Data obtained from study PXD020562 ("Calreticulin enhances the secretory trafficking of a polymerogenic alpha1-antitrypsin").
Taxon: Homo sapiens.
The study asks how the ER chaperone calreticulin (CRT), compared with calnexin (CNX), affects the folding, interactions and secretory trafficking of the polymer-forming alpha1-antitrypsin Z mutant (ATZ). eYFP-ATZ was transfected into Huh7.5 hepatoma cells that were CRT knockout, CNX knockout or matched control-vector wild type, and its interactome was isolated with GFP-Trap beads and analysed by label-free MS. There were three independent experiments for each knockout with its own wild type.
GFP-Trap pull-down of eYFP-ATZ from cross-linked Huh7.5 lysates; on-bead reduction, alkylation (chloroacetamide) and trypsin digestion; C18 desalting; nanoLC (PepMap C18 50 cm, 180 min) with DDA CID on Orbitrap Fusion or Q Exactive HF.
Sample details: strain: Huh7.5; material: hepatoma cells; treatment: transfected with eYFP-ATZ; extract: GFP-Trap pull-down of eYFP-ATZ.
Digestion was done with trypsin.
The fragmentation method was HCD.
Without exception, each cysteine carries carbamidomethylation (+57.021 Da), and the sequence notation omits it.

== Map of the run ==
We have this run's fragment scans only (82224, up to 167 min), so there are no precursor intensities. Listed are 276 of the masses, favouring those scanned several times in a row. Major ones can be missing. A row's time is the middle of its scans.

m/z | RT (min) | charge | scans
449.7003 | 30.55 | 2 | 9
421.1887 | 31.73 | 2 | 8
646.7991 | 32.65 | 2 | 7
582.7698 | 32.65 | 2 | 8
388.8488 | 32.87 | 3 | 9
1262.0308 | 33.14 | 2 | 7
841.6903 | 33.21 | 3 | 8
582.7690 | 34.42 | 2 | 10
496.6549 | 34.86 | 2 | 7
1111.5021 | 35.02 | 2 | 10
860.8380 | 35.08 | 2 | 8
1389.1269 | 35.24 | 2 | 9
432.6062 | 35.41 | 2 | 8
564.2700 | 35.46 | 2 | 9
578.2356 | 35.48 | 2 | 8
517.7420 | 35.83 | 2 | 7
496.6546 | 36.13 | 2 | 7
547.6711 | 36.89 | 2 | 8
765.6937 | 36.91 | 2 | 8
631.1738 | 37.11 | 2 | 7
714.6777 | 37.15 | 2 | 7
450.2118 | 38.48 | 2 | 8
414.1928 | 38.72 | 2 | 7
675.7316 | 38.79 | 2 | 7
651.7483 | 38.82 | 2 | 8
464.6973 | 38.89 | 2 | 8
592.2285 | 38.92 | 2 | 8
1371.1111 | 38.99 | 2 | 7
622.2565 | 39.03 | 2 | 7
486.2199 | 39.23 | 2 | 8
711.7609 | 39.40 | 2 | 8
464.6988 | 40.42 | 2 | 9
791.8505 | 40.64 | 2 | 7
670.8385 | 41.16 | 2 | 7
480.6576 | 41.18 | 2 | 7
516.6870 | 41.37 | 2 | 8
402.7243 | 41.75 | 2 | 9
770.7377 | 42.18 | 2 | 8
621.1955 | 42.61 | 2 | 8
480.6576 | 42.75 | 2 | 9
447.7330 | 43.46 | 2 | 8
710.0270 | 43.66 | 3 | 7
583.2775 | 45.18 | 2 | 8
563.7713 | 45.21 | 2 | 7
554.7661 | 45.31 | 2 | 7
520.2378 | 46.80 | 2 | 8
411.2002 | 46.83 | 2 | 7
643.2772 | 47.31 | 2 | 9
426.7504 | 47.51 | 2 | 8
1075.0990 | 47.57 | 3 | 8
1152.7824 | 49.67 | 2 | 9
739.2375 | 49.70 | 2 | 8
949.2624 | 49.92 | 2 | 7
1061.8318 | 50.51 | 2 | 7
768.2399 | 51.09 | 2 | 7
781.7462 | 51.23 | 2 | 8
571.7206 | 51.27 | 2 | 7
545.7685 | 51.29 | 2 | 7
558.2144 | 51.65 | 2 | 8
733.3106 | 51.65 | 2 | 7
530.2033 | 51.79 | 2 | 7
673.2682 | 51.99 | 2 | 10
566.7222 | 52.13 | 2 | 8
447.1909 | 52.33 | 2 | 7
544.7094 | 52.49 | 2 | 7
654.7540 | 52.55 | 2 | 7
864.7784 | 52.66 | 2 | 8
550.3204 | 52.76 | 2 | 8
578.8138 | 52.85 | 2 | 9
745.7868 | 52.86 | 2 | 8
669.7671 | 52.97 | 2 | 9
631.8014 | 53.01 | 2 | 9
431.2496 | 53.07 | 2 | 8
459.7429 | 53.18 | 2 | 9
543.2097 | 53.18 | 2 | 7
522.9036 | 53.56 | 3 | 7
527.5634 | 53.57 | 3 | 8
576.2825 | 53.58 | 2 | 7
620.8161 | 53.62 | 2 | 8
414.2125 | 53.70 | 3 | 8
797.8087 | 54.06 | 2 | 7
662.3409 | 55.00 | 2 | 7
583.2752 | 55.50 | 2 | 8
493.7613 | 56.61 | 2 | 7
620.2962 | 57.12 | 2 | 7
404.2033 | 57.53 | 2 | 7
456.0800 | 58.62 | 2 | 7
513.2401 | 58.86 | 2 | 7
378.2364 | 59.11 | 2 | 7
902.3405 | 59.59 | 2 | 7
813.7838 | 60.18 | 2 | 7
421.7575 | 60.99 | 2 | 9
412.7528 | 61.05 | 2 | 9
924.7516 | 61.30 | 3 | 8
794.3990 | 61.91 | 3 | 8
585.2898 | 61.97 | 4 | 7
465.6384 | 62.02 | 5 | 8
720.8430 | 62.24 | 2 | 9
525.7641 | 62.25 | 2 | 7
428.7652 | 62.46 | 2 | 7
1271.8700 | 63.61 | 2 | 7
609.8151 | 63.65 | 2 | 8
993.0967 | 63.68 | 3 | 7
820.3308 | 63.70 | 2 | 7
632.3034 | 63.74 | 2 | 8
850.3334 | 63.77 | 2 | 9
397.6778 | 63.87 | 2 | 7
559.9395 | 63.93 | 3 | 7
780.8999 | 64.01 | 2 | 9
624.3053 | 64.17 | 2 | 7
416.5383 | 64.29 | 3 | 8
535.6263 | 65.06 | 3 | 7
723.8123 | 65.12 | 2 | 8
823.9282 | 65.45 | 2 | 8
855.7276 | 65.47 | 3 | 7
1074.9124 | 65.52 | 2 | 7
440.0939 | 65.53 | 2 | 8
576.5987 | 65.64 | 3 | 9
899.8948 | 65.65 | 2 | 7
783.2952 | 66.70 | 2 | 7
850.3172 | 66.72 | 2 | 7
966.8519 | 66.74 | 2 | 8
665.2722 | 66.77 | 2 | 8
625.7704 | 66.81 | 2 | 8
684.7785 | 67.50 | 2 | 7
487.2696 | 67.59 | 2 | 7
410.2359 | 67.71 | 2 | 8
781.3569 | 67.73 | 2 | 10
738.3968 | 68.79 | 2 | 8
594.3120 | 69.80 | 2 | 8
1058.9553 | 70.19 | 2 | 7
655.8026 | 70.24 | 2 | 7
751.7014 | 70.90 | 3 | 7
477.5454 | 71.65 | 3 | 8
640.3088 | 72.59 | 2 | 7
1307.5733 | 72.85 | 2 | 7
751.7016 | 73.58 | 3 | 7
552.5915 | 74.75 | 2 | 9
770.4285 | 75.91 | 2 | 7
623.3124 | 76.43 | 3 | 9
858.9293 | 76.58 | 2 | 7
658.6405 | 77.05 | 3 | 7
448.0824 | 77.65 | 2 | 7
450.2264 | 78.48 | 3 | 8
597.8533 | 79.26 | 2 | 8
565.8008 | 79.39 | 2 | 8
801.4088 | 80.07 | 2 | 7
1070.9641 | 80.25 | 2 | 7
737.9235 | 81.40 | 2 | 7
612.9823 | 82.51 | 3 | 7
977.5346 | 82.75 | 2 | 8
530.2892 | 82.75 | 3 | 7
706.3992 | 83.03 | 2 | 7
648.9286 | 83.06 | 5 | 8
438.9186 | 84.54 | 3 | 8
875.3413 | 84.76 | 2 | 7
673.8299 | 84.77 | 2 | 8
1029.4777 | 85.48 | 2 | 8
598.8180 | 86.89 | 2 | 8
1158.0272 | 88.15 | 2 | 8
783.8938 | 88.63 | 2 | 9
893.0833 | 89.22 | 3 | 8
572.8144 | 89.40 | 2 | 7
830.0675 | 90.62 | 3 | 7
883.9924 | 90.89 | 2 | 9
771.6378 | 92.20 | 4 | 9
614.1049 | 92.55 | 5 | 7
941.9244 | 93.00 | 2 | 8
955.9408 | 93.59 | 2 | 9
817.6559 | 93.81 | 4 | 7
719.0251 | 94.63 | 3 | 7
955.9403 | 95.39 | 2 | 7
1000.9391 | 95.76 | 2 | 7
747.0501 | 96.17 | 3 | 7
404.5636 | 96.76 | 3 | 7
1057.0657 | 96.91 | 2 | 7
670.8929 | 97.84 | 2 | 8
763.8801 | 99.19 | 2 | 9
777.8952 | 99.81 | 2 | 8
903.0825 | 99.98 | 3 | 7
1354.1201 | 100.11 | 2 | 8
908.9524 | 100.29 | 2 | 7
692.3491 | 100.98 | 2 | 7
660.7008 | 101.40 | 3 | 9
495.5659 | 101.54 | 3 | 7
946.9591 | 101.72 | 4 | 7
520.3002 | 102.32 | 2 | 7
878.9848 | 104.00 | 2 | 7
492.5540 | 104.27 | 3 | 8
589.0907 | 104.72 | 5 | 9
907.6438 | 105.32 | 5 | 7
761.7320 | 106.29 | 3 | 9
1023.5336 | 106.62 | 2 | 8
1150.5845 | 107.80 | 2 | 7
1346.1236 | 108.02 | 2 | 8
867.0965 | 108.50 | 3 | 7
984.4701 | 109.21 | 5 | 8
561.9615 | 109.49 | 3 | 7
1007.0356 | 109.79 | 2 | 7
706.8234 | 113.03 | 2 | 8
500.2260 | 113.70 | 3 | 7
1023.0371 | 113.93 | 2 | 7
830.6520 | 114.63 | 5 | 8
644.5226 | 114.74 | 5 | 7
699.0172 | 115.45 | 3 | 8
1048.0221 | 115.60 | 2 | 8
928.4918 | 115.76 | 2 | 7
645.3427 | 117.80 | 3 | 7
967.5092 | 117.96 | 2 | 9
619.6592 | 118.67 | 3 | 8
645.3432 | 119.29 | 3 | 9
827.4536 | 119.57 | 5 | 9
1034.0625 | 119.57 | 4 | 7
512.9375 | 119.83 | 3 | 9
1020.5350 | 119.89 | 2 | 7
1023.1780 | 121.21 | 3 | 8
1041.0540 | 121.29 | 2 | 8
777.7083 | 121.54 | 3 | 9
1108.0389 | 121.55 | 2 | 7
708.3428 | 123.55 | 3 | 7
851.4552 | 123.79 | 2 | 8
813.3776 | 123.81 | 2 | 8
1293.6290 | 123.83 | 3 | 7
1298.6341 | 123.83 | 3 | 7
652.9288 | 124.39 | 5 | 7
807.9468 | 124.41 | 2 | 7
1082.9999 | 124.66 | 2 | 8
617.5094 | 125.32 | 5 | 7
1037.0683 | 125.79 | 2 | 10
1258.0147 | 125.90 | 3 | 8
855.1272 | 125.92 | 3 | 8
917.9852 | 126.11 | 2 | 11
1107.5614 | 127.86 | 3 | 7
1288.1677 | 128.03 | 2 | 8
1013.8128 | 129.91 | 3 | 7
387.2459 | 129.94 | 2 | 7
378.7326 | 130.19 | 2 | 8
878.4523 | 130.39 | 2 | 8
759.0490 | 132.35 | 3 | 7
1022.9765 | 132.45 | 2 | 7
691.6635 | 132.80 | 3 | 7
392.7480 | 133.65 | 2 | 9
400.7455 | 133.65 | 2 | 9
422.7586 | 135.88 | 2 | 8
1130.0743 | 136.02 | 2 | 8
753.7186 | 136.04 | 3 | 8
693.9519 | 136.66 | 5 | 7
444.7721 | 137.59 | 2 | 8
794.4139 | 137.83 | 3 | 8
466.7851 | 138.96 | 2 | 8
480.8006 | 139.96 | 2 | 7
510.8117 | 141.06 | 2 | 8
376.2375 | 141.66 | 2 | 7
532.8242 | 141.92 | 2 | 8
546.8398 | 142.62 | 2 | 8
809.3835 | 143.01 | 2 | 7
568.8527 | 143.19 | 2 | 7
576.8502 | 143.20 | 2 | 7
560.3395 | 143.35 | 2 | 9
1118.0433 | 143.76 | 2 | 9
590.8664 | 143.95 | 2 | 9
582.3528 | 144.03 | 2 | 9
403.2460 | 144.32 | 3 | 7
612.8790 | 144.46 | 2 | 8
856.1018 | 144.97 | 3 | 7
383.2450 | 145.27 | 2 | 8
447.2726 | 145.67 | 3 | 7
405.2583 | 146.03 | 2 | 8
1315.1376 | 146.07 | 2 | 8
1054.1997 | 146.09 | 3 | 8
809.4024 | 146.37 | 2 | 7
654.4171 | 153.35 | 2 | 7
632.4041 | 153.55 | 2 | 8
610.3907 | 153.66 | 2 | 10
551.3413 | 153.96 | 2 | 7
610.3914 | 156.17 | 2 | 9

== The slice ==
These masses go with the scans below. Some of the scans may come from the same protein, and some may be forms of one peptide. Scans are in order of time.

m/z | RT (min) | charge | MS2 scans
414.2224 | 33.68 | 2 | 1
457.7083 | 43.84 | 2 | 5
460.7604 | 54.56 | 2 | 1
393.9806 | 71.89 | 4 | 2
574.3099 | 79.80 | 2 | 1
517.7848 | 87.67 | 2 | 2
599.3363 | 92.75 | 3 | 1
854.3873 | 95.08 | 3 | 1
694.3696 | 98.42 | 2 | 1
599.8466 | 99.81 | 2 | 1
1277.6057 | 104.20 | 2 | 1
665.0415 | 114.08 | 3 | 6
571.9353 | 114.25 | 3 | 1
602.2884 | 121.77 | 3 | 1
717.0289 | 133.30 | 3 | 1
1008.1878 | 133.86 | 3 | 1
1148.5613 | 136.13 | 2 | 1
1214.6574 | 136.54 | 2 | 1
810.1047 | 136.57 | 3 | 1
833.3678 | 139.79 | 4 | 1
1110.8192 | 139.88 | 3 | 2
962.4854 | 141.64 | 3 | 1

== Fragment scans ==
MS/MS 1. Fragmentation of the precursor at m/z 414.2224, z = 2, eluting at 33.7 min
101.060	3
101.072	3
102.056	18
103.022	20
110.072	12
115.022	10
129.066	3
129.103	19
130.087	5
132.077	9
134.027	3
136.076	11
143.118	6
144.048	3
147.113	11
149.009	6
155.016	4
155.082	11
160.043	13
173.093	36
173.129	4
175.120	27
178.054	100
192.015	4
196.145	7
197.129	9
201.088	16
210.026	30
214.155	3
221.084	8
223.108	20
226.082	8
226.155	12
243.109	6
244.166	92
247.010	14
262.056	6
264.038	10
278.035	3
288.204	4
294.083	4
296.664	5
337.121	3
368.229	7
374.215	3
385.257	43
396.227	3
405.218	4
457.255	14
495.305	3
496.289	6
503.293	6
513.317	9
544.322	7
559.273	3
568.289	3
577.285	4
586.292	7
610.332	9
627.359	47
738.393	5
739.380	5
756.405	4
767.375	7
Call: AENQPIR
Confidence in the match: 99%
From: Leucine-rich PPR motif-containing protein, mitochondrial (LRPPRC, P42704)
Marked peaks:
immonium Q 101.072
immonium E 102.056
a2 173.093
y1 175.120
b2 201.088
y2 288.204
y3-NH3 368.229
y3 385.257
parent-H2O^2 405.218
y4-H2O 495.305
y4-NH3 496.289
y4 513.317
y5-NH3 610.332
y5 627.359
y6-H2O 738.393
y6-NH3 739.380
y6 756.405

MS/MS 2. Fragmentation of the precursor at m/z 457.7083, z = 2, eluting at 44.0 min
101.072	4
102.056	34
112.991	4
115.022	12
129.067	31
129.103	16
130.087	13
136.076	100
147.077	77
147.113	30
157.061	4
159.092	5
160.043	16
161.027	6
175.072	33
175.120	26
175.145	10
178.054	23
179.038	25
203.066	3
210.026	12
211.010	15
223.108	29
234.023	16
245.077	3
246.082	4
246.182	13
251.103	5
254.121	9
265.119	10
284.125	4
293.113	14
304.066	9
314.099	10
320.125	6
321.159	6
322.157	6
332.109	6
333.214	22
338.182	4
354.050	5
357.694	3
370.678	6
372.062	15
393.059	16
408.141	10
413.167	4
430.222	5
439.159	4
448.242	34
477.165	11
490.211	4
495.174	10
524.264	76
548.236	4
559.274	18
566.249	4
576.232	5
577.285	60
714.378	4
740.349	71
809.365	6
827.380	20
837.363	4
Call: SSPSYAM[Oxidation]R
Confidence in the match: 80%
Next best: anything else, probability 20%
From: Nesprin-2 (SYNE2, Q8WXH0), if the peptide is right
Marked peaks:
immonium Y 136.076
a2 147.077
b2-H2O 157.061
b2 175.072
y1 175.120
y2 322.157
y6^2 370.678
y6 740.349
y7-H2O 809.365
y7 827.380

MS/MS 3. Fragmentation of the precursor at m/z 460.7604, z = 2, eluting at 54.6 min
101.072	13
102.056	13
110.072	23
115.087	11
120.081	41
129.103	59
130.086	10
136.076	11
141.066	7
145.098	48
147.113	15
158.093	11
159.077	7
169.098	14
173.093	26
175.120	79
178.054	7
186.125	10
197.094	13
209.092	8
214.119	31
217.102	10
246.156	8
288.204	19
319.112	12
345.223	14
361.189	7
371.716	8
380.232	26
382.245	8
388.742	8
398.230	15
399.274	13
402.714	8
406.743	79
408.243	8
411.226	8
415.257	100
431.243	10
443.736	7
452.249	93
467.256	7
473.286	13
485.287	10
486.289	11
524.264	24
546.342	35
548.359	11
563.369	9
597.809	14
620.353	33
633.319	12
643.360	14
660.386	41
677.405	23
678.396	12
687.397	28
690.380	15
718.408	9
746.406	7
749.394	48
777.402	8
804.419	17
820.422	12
Call: none found

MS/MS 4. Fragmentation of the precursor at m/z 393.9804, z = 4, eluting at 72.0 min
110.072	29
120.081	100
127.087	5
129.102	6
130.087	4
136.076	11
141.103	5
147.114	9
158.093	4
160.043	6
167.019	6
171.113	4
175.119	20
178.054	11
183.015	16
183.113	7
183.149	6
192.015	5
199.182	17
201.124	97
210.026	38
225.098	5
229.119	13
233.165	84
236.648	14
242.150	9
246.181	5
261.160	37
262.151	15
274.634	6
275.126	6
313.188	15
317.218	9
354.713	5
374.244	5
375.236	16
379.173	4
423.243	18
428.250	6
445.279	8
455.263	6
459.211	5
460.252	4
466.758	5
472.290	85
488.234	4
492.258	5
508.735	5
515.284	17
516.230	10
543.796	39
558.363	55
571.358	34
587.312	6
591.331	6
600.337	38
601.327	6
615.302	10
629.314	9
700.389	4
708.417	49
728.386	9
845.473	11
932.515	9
Call: IFILGPSHHVPLSR
Confidence in the match: 99%
From: Protein MEMO1 (MEMO1, Q9Y316)
Marked peaks:
immonium H 110.072
immonium F 120.081
y1-NH3 158.093
LG internal 171.113
y1 175.119
LS-H2O internal 183.113
LS internal 201.124
SH internal 225.098
a2 233.165
y4^2 236.648
b2 261.160
y2 262.151
HH internal 275.126
y6^2 354.713
b3 374.244
y3 375.236
GPSH internal 379.173
y7^2 423.243
y4-NH3 455.263
PSHH internal 459.211
y8^2 466.758
y4 472.290
y9^2 515.284
y10^2 543.796
y5 571.358
y11-H2O^2 591.331
y11^2 600.337
y6 708.417
y7 845.473
y8 932.515

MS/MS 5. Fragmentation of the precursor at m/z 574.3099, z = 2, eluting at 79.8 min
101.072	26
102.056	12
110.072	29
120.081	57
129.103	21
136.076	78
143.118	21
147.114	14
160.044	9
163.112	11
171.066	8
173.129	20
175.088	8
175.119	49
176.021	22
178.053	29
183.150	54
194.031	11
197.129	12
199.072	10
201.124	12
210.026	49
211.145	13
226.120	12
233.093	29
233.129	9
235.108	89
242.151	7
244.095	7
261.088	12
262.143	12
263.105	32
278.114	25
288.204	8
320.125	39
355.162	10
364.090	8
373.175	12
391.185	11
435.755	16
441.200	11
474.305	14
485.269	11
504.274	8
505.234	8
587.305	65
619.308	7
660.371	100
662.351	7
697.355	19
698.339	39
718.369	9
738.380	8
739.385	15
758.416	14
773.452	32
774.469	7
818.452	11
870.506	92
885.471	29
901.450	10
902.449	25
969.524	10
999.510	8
Call: YNPIGESVLR
Confidence in the match: 99%
From: AMP deaminase 2 (AMPD2, Q01433)
Marked peaks:
immonium E 102.056
immonium Y 136.076
y1 175.119
b2-NH3 261.088
b2 278.114
y2 288.204
GESV internal 373.175
y8^2 435.755
y4 474.305
y6 660.371
y7 773.452
y8 870.506
Likely interfering peptide: DFGIQPVEDK/2 at m/z 574.29, with y1 147.114, b2 263.105, b3 320.125, y3 391.185, y5 587.305, y8 885.471

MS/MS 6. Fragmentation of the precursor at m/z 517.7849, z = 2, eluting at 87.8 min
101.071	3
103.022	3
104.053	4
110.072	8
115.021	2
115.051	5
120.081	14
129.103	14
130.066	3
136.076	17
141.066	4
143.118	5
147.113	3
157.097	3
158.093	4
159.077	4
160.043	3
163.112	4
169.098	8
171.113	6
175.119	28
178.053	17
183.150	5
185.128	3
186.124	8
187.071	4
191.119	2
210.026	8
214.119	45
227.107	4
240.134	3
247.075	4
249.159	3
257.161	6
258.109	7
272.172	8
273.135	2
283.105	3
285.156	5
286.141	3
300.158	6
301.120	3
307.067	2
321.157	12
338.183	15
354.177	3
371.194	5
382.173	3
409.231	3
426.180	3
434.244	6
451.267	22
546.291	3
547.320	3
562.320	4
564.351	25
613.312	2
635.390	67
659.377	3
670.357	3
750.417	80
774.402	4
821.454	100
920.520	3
Call: GGVADALLYR
Confidence in the match: 99%
From: Cytochrome c oxidase subunit 7A2, mitochondrial (COX7A2, P14406)
Marked peaks:
b2 115.051
GV-CO internal 129.103
immonium Y 136.076
VA-CO internal 143.118
GV internal 157.097
y1-NH3 158.093
AD-CO internal 159.077
VA internal 171.113
y1 175.119
AL internal 185.128
a3 186.124
AD internal 187.071
b3 214.119
a4 257.161
ADA internal 258.109
b4 285.156
VAD internal 286.141
DAL internal 300.158
y2-NH3 321.157
y2 338.183
ADAL internal 371.194
b5-H2O 382.173
y3-NH3 434.244
y3 451.267
y4-NH3 547.320
y4 564.351
y5 635.390
y6 750.417
y7 821.454
y8 920.520

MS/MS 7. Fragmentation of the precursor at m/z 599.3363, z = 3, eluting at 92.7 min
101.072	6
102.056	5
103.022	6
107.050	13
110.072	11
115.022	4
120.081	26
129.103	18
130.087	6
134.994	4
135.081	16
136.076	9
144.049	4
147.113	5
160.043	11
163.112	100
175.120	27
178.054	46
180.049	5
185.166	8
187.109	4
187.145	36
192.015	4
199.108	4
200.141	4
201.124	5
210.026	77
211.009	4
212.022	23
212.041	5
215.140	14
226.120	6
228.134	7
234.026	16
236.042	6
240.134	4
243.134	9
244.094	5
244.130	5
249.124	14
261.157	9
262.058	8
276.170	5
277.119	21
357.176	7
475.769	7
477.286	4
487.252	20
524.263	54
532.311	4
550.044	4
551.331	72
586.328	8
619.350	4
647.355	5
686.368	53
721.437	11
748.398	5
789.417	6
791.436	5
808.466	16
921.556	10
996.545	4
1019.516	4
Call: TIIKDIHELFVPENK
Confidence in the match: 90%
From: Bifunctional 3'-phosphoadenosine 5'-phosphosulfate synthase 2 (PAPSS2, O95340)
Marked peaks:
immonium E 102.056
immonium H 110.072
immonium F 120.081
y1-H2O 129.103
y1-NH3 130.087
y1 147.113
a2 187.145
b2 215.140
y4^2 244.130
y2 261.157
b8^2 475.769
y4 487.252
b9^2 532.311
y13^2 791.436

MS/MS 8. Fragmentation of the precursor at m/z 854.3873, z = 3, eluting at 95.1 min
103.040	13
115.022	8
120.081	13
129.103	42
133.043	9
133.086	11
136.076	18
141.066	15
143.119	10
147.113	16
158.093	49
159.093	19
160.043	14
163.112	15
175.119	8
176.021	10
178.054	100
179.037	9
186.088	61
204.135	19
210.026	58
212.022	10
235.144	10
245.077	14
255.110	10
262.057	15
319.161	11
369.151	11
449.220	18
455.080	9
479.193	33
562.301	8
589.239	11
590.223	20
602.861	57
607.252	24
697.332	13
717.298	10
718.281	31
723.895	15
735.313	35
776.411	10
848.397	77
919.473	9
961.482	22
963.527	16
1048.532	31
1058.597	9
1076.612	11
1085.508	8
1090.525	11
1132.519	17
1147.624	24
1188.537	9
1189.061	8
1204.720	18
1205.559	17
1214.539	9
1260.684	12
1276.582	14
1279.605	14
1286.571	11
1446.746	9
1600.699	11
Call: NASNPLAHYDTTADEILQQCDGK
Confidence in the match: 99%
From: Cystathionine beta-synthase (CBS, P35520)
Marked peaks:
y1-H2O 129.103
immonium C(cam) 133.043
immonium Y 136.076
y1 147.113
a2 158.093
b2 186.088
y2 204.135
DE internal 245.077
b3-H2O 255.110
y3 319.161
b4-H2O 369.151
y4 479.193
y5-H2O 589.239
y5-NH3 590.223
y5 607.252
PLAHYD internal 697.332
y6-H2O 717.298
y6-NH3 718.281
y6 735.313
y7 848.397
y8 961.482
y9 1090.525
y21^2 1188.537
y10 1205.559
y11 1276.582
b15 1600.699

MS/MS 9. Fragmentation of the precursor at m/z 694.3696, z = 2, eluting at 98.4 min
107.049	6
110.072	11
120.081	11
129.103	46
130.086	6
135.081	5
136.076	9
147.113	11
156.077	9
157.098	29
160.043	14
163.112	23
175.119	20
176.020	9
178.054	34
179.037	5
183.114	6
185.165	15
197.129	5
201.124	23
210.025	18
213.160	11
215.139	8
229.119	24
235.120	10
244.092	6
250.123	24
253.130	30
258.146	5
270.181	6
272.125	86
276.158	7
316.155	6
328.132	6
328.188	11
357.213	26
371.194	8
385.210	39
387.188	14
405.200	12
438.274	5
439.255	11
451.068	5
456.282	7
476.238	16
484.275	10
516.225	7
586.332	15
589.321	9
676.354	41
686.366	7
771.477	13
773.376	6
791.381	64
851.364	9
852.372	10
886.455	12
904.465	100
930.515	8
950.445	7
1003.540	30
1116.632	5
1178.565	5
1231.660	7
Call: GVDLVLN[Deamidated]SLAEEK
Confidence in the match: 99%
From: Fatty acid synthase (FASN, P49327)
Marked peaks:
a2 129.103
y1-NH3 130.086
y1 147.113
b2 157.098
SL-H2O internal 183.114
LV-CO internal 185.165
SL internal 201.124
LV internal 213.160
DL internal 229.119
y2-H2O 258.146
b3 272.125
y2 276.158
VDL internal 328.188
a4 357.213
b4 385.210
y3-H2O 387.188
y3 405.200
a5 456.282
y4 476.238
b5 484.275
y5 589.321
y6 676.354
y7-H2O 773.376
y7 791.381
y8-H2O 886.455
y8 904.465
y9 1003.540

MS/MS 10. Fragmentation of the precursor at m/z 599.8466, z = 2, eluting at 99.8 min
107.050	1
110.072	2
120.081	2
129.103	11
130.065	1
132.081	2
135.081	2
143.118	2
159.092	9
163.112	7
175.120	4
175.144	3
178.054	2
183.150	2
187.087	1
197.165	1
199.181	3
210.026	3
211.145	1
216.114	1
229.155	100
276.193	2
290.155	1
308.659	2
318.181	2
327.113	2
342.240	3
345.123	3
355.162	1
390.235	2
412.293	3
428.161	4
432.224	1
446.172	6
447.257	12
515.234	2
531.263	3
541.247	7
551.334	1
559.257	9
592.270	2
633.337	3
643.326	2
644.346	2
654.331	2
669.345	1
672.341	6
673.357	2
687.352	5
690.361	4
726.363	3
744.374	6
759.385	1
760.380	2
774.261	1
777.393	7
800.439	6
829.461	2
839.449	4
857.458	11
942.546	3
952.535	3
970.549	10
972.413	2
Call: GLKPSCTIIPL
Confidence in the match: 70%
Next best: anything else, probability 30%
From: Fatty acid synthase (FASN, P49327), if the peptide is right
Marked peaks:
a2 143.118
y2-H2O 211.145
y2 229.155
PSC-H2O internal 327.113
y3 342.240
PSC internal 345.123
PSCT internal 446.172
PSCTI internal 559.257
b6 643.326
PSCTII internal 672.341
b7-H2O 726.363
b7 744.374
a8 829.461
b8-H2O 839.449
b8 857.458
a9 942.546
b9-H2O 952.535
b9 970.549

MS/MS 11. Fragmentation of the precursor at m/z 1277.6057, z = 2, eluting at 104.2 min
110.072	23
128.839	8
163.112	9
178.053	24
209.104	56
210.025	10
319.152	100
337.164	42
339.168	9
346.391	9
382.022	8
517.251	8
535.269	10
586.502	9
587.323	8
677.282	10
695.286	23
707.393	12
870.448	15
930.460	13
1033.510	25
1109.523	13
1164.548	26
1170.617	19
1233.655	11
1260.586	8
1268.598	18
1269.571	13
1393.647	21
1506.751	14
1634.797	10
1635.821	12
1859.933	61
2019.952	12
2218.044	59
Call: HAQPTCPGAQLCTVYYASLNFR
Confidence in the match: 90%
From: Fatty acid synthase (FASN, P49327)
Marked peaks:
immonium H 110.072
b2 209.104
b3-H2O 319.152
b3 337.164
b5-H2O 517.251
b5 535.269
b6-H2O 677.282
b6 695.286
y6 707.393
y7 870.448
y16^2 930.460
y8 1033.510
y19^2 1109.523
y20-H2O^2 1164.548
parent-H2O^2 1268.598
y11 1393.647
y12 1506.751
y13 1634.797
y16 1859.933
y17 2019.952
y19 2218.044

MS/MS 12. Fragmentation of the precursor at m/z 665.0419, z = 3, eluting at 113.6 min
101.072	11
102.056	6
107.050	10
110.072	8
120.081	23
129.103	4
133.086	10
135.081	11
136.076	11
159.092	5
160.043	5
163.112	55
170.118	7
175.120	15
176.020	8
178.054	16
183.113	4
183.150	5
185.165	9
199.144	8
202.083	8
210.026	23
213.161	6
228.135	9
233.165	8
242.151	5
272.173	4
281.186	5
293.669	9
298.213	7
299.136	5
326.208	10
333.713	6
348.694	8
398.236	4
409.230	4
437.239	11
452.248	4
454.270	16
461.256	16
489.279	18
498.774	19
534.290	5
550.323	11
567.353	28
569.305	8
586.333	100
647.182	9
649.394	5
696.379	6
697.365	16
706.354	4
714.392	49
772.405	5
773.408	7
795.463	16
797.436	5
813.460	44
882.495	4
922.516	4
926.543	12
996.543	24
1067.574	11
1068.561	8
Call: unknown

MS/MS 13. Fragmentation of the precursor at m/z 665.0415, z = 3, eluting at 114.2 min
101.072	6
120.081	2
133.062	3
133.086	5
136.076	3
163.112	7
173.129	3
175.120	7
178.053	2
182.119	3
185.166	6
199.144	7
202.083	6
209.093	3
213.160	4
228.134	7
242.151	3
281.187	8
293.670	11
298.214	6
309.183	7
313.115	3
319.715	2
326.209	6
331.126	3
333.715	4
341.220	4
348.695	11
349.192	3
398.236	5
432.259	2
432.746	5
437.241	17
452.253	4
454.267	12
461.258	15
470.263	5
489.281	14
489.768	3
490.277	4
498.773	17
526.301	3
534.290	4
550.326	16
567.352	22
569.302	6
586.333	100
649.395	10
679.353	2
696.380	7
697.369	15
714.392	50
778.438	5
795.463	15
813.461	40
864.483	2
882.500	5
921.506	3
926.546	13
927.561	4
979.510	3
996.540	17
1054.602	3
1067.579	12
Call: no peptide assigned

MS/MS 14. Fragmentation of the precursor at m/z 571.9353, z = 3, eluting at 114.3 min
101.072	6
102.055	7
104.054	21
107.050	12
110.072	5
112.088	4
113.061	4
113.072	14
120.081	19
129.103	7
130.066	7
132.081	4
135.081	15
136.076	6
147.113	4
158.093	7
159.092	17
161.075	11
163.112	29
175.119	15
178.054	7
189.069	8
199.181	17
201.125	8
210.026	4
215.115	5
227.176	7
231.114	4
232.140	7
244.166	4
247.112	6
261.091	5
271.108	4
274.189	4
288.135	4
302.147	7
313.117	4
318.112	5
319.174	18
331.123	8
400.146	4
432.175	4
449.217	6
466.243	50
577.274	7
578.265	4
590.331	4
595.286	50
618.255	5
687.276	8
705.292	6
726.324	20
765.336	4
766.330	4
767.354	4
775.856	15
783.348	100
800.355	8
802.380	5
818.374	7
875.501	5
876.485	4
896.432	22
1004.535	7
Call: WTSQDSLLGMEFSGR
Confidence in the match: 99%
From: Fatty acid synthase (FASN, P49327)
Marked peaks:
immonium Q 101.072
immonium E 102.055
immonium M 104.054
immonium R-NH3 112.088
immonium F 120.081
y1-NH3 158.093
immonium W 159.092
GM-CO internal 161.075
y1 175.119
GM internal 189.069
LL-CO internal 199.181
SL internal 201.125
y2-NH3 215.115
LL internal 227.176
y2 232.140
ME internal 261.091
b2 288.135
y3-NH3 302.147
GME internal 318.112
y3 319.174
TSQD internal 432.175
y4-NH3 449.217
y4 466.243
y5-H2O 577.274
y5-NH3 578.265
y5 595.286
b5 618.255
b6-H2O 687.276
b6 705.292
y6 726.324
y7-H2O 765.336
y7-NH3 766.330
y7 783.348
b7-H2O 800.355
b7 818.374
y8 896.432

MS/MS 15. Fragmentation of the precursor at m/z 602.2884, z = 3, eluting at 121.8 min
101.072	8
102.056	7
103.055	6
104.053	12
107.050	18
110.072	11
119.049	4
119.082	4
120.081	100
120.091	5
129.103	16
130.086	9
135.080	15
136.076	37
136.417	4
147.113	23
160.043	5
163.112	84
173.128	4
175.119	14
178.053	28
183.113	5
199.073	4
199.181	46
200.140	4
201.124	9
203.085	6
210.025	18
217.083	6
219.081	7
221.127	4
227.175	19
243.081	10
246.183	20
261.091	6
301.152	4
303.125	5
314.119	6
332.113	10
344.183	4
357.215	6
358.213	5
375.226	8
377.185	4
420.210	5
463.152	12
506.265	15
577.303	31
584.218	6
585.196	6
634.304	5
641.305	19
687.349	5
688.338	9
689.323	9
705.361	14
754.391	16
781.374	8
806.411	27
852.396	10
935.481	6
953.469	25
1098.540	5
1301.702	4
Call: LLMSEDYFTQAMEVK
Confidence in the match: 99%
From: Leucine-rich PPR motif-containing protein, mitochondrial (LRPPRC, P42704)
Marked peaks:
immonium Q 101.072
immonium E 102.056
immonium M 104.053
immonium F 120.081
y1-H2O 129.103
y1-NH3 130.086
immonium Y 136.076
y1 147.113
SE-H2O internal 199.073
a2 199.181
AM internal 203.085
SE internal 217.083
MS internal 219.081
b2 227.175
ME-H2O internal 243.081
y2 246.183
ME internal 261.091
TQA internal 301.152
y6-H2O^2 344.183
y3-H2O 357.215
b3 358.213
y3 375.226
FTQ internal 377.185
MSED internal 463.152
y4 506.265
y5 577.303
y6-H2O 687.349
y6-NH3 688.338
b6 689.323
y6 705.361
y7 806.411
b7 852.396
y8-H2O 935.481
y8 953.469
y9-H2O 1098.540

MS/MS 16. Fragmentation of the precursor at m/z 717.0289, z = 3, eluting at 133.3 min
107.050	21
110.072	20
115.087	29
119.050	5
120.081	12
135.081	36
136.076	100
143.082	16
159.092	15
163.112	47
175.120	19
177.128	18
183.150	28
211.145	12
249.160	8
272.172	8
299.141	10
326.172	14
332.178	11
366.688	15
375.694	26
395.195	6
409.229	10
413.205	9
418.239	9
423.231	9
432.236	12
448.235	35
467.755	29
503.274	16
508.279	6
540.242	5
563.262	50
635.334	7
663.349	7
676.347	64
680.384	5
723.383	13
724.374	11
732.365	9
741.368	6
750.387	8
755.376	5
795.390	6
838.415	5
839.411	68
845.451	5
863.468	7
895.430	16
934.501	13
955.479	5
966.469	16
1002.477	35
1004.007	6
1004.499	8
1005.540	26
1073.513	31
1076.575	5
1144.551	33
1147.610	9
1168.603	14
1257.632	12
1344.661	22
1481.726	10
Call: AAPLDSIHSLAAYYIDCIR
Confidence in the match: 99%
From: Fatty acid synthase (FASN, P49327)
Marked peaks:
immonium H 110.072
a2 115.087
immonium Y 136.076
b2 143.082
y1 175.120
PL-CO internal 183.150
PL internal 211.145
PLD internal 326.172
PLDS internal 413.205
y3 448.235
b10^2 503.274
y4 563.262
PLDSIH internal 663.349
y5 676.347
y12-H2O^2 732.365
y12^2 741.368
y6 839.411
y16^2 955.479
y7 1002.477
y17^2 1004.007
b10 1005.540
y8 1073.513
b11 1076.575
y9 1144.551
b12 1147.610
y10 1257.632
y11 1344.661
y12 1481.726

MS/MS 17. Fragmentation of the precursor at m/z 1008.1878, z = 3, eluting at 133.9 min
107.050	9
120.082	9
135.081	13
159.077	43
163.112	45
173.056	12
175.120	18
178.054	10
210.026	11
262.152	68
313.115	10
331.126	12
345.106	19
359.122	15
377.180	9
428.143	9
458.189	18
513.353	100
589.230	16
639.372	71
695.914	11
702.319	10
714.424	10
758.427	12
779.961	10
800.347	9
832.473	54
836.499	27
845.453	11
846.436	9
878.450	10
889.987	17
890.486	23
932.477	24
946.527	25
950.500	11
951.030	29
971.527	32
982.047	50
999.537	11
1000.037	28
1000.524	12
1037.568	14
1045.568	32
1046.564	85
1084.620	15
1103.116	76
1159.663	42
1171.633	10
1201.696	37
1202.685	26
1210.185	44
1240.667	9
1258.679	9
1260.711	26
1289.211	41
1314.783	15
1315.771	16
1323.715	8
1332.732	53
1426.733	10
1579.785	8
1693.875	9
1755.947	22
Call: DGN[Deamidated]ASGTTLLEALDCILPPTRPTDKPLR
Confidence in the match: 95%
From: Elongation factor 1-alpha 1 (EEF1A1, P68104) (or a close relative)
Marked peaks:
AS internal 159.077
b2 173.056
y1 175.120
a4 331.126
b4 359.122
b5-H2O 428.143
y4 513.353
y11^2 639.372
y12^2 695.914
b9-H2O 800.347
y14^2 832.473
y15^2 889.987
y15^2 isotope 890.486
y16^2 946.527
y17^2 982.047
y18-H2O^2 1037.568
y18^2 1046.564
y19^2 1103.116
y20^2 1159.663
y21^2 1210.185
y22^2 1260.711
y23^2 1289.211
y24-H2O^2 1323.715
y24^2 1332.732

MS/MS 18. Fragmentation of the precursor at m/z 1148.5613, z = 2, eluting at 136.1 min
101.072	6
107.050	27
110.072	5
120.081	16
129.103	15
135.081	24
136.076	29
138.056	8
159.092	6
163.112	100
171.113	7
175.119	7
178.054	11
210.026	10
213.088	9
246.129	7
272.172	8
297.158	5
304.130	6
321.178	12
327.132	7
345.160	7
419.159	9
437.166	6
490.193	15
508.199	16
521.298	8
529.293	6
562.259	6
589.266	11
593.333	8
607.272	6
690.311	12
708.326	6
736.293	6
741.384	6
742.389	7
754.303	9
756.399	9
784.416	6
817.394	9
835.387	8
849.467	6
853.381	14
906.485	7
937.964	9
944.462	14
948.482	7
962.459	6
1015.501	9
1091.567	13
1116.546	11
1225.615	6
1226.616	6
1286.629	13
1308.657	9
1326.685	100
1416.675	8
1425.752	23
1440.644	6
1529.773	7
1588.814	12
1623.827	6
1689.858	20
Call: DGTYAVTYVPLTAGMYTLTMK
Confidence in the match: 99%
From: Filamin-B (FLNB, O75369)
Marked peaks:
y1-H2O 129.103
immonium Y 136.076
AV internal 171.113
b4-H2O 419.159
b4 437.166
b5-H2O 490.193
b5 508.199
b6-H2O 589.266
y5 593.333
b6 607.272
b7-H2O 690.311
b7 708.326
y6 756.399
b8-H2O 853.381
y8 944.462
y9 1015.501
y10 1116.546
y12-H2O 1308.657
y12 1326.685
y13 1425.752
y14 1588.814
y15 1689.858

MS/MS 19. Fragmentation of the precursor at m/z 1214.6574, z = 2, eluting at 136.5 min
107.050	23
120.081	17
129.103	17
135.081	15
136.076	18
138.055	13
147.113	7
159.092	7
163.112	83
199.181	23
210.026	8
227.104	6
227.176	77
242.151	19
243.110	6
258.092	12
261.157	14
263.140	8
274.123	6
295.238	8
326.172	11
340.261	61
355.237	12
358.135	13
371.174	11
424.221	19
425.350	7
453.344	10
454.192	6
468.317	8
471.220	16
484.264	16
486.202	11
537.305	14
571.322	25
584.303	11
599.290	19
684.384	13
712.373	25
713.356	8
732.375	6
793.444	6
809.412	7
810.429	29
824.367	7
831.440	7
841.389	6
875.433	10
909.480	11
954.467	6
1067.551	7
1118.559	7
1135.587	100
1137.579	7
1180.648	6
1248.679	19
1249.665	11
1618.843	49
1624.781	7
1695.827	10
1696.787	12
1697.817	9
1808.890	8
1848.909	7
Call: ILLLQNDPCLLPEVCLLYNK
Confidence in the match: 99%
From: Zinc finger CCCH-type antiviral protein 1-like (ZC3HAV1L, Q96H79)
Marked peaks:
y1-H2O 129.103
immonium Y 136.076
y1 147.113
a2 199.181
PE internal 227.104
b2 227.176
LQ internal 242.151
QN internal 243.110
PC internal 258.092
y2 261.157
CL internal 274.123
PEV internal 326.172
b3 340.261
LLQ internal 355.237
QND internal 358.135
PCL internal 371.174
y3 424.221
a4 425.350
b4 453.344
LLLQ internal 468.317
LQND internal 471.220
PCLL internal 484.264
DPCL internal 486.202
y4 537.305
PEVCL internal 599.290
PEVCLL internal 712.373
b7-NH3 793.444
y6 810.429
y7 909.480
b9 1067.551
y9-NH3 1118.559
y9 1135.587
b10 1180.648
y10 1248.679
y13 1618.843

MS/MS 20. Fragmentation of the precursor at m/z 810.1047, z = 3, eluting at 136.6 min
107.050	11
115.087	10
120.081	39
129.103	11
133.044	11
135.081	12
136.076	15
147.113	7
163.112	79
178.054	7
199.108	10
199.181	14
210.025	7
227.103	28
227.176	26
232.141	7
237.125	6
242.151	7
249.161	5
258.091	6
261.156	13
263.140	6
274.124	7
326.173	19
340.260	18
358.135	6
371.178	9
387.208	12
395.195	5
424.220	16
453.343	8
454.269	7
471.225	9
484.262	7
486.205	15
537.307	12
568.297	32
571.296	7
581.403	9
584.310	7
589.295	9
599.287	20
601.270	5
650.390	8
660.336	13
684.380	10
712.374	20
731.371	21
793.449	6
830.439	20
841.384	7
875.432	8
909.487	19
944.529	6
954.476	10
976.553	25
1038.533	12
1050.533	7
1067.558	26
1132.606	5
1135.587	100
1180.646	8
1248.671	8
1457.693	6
The same neutral mass as scan 19, in a different charge state and at about the same time. Shared peaks include scan 19's b10, y1, y2, y3, y4, y7, y9 and y10.
Call: ILLLQNDPCLLPEVCLLYNK
Confidence in the match: 99%
From: Zinc finger CCCH-type antiviral protein 1-like (ZC3HAV1L, Q96H79)
Marked peaks:
y1-H2O 129.103
immonium C(cam) 133.044
immonium Y 136.076
y1 147.113
a2 199.181
b2 227.176
y2 261.156
PEV internal 326.173
b3 340.260
QND internal 358.135
PCL internal 371.178
CLL internal 387.208
y3 424.220
b4 453.343
LQND internal 471.225
PCLL internal 484.262
DPCL internal 486.205
y4 537.307
y9^2 568.297
b5 581.403
PEVCL internal 599.287
y5 650.390
PEVCLL internal 712.374
b7-NH3 793.449
y7 909.487
y8 1038.533
b9-NH3 1050.533
b9 1067.558
y9 1135.587
b10 1180.646
y10 1248.671
Likely interfering peptide: TASEMVLADDNFSTIVAAVEEGR/3 at m/z 809.06, with y2 232.141, y5 589.295, y6 660.336, y7 731.371, y8 830.439

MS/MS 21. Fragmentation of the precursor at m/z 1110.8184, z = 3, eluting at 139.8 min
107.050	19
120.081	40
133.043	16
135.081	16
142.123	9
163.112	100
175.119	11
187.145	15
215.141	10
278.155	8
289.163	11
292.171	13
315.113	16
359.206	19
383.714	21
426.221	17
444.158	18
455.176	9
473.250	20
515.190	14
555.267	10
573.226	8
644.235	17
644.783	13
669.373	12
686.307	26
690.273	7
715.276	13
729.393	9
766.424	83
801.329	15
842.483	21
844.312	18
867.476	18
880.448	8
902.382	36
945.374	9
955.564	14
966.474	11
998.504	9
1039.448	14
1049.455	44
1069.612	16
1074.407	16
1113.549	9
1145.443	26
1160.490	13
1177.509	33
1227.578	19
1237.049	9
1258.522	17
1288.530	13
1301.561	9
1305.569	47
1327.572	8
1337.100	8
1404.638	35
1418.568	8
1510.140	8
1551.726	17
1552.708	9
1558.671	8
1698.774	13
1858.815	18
Call: LTPGCEAEAETEAICFFVQQFTDMEHNR
Confidence in the match: 99%
From: Fatty acid synthase (FASN, P49327)
Marked peaks:
immonium F 120.081
immonium C(cam) 133.043
y1 175.119
a2 187.145
b2 215.141
y2 289.163
PGC internal 315.113
y3 426.221
PGCE internal 444.158
CFF internal 455.176
y4 555.267
PGCEAE internal 644.235
y10-NH3^2 644.783
y5 686.307
y6 801.329
y7 902.382
y26^3 1039.448
y8 1049.455
y9-NH3 1160.490
y9 1177.509
y20^2 1237.049
b12 1288.530
y21^2 1301.561
y10 1305.569
y22^2 1337.100
y11 1404.638
y25^2 1510.140
y12 1551.726
y26^2 1558.671
y13 1698.774
y14 1858.815

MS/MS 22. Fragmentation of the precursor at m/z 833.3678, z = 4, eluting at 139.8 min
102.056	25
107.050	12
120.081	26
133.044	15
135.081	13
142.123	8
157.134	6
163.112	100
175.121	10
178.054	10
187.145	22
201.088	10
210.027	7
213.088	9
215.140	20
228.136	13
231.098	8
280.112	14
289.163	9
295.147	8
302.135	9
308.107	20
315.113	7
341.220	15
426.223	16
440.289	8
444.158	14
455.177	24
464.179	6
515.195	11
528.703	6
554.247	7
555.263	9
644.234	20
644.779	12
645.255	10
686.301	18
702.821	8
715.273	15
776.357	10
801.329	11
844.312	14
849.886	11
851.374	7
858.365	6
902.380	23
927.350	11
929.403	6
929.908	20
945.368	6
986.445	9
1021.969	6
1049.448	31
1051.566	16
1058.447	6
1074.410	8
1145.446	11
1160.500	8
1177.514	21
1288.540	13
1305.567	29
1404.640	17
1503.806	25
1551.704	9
The same neutral mass as scan 21, in a different charge state and at about the same time. Recurring here: scan 21's y5, y6, y7, y8, y9, y10, y11 and y12.
Call: LTPGCEAEAETEAICFFVQQFTDMEHNR
Confidence in the match: 99%
From: Fatty acid synthase (FASN, P49327)
Marked peaks:
immonium E 102.056
immonium F 120.081
immonium C(cam) 133.044
y1 175.121
a2 187.145
EA internal 201.088
ET-H2O internal 213.088
b2 215.140
VQ internal 228.136
ET internal 231.098
CF-CO internal 280.112
y2 289.163
FF internal 295.147
AET internal 302.135
CF internal 308.107
PGC internal 315.113
y3 426.223
PGCE internal 444.158
CFF internal 455.177
PGCEA internal 515.195
CFFV internal 554.247
y4 555.263
PGCEAE internal 644.234
y10-NH3^2 644.779
y5 686.301
y11^2 702.821
y12^2 776.357
y6 801.329
y13^2 849.886
b8 858.365
y7 902.380
b9 929.403
y14^2 929.908
y15^2 986.445
y16^2 1021.969
y8 1049.448
b10 1058.447
y9 1177.514
b12 1288.540
y10 1305.567
y11 1404.640
y12 1551.704

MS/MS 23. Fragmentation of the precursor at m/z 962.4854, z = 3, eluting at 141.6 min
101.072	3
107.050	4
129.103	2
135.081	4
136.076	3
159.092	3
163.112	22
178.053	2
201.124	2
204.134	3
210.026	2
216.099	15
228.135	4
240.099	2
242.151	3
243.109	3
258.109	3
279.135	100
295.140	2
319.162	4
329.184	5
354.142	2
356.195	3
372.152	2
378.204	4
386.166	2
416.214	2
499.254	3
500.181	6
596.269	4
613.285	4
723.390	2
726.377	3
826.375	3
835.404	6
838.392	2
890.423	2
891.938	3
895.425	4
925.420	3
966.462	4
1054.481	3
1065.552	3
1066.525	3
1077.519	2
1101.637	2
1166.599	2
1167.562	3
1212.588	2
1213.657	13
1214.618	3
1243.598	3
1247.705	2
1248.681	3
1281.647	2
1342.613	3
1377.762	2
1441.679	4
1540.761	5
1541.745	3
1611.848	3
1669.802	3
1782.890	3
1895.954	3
Call: TNLSTVSDCVHQVVELLQEQNIVPY
Confidence in the match: 90%
From: Bifunctional 3'-phosphoadenosine 5'-phosphosulfate synthase 2 (PAPSS2, O95340)
Marked peaks:
immonium Q 101.072
immonium Y 136.076
LS internal 201.124
b2 216.099
NL internal 228.135
QE-H2O internal 240.099
LQ internal 242.151
QN internal 243.109
QE internal 258.109
y2 279.135
b3 329.184
EQN-H2O internal 354.142
QNI internal 356.195
EQN internal 372.152
y3 378.204
QEQ internal 386.166
b4 416.214
b5-H2O 499.254
b15^2 835.404
b16^2 891.938
b12 1342.613
b13 1441.679
b14 1540.761
b15 1669.802
b16 1782.890
b17 1895.954

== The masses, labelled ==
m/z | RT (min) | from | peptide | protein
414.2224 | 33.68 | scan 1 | AENQPIR | LRPPRC
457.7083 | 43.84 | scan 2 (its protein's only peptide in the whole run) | SSPSYAM[Oxidation]R (uncertain) | SYNE2, if the peptide is right (rests on one peptide)
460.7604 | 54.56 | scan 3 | unlabelled | -
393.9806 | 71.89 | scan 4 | IFILGPSHHVPLSR | MEMO1
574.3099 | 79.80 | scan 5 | YNPIGESVLR | AMPD2
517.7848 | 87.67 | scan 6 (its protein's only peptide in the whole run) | GGVADALLYR | COX7A2 (rests on one peptide)
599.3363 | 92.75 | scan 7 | TIIKDIHELFVPENK | PAPSS2
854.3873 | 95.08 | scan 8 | NASNPLAHYDTTADEILQQCDGK | CBS
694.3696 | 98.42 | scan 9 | GVDLVLN[Deamidated]SLAEEK | FASN
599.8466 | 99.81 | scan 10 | GLKPSCTIIPL (uncertain) | FASN, if the peptide is right
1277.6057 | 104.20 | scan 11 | HAQPTCPGAQLCTVYYASLNFR | FASN
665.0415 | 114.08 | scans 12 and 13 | unlabelled | -
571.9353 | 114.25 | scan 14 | WTSQDSLLGMEFSGR | FASN
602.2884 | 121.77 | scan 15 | LLMSEDYFTQAMEVK | LRPPRC
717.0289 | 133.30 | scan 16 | AAPLDSIHSLAAYYIDCIR | FASN
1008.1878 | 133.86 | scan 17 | DGN[Deamidated]ASGTTLLEALDCILPPTRPTDKPLR | EEF1A1 (or a close relative)
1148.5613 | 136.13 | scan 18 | DGTYAVTYVPLTAGMYTLTMK | FLNB
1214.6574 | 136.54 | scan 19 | ILLLQNDPCLLPEVCLLYNK | ZC3HAV1L
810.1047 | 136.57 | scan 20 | ILLLQNDPCLLPEVCLLYNK | ZC3HAV1L
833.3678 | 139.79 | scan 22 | LTPGCEAEAETEAICFFVQQFTDMEHNR | FASN
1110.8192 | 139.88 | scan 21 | LTPGCEAEAETEAICFFVQQFTDMEHNR | FASN
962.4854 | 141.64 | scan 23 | TNLSTVSDCVHQVVELLQEQNIVPY | PAPSS2

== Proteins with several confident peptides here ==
- Scans 1 and 15: 2 peptides of Leucine-rich PPR motif-containing protein, mitochondrial (LRPPRC, P42704). These scans cover residues 673-679 and 1076-1090 of its 1394 residues.
- Scans 7 and 23: 2 peptides of Bifunctional 3'-phosphoadenosine 5'-phosphosulfate synthase 2 (PAPSS2, O95340). These scans cover residues 194-233 of its 614 residues.
- Scans 9, 11, 14, 16, 21 and 22: 5 peptides of Fatty acid synthase (FASN, P49327). These scans cover residues 1553-1574, 1592-1606, 1740-1752, 2276-2294 and 2355-2382 of its 2511 residues. Scan 10 may belong here too.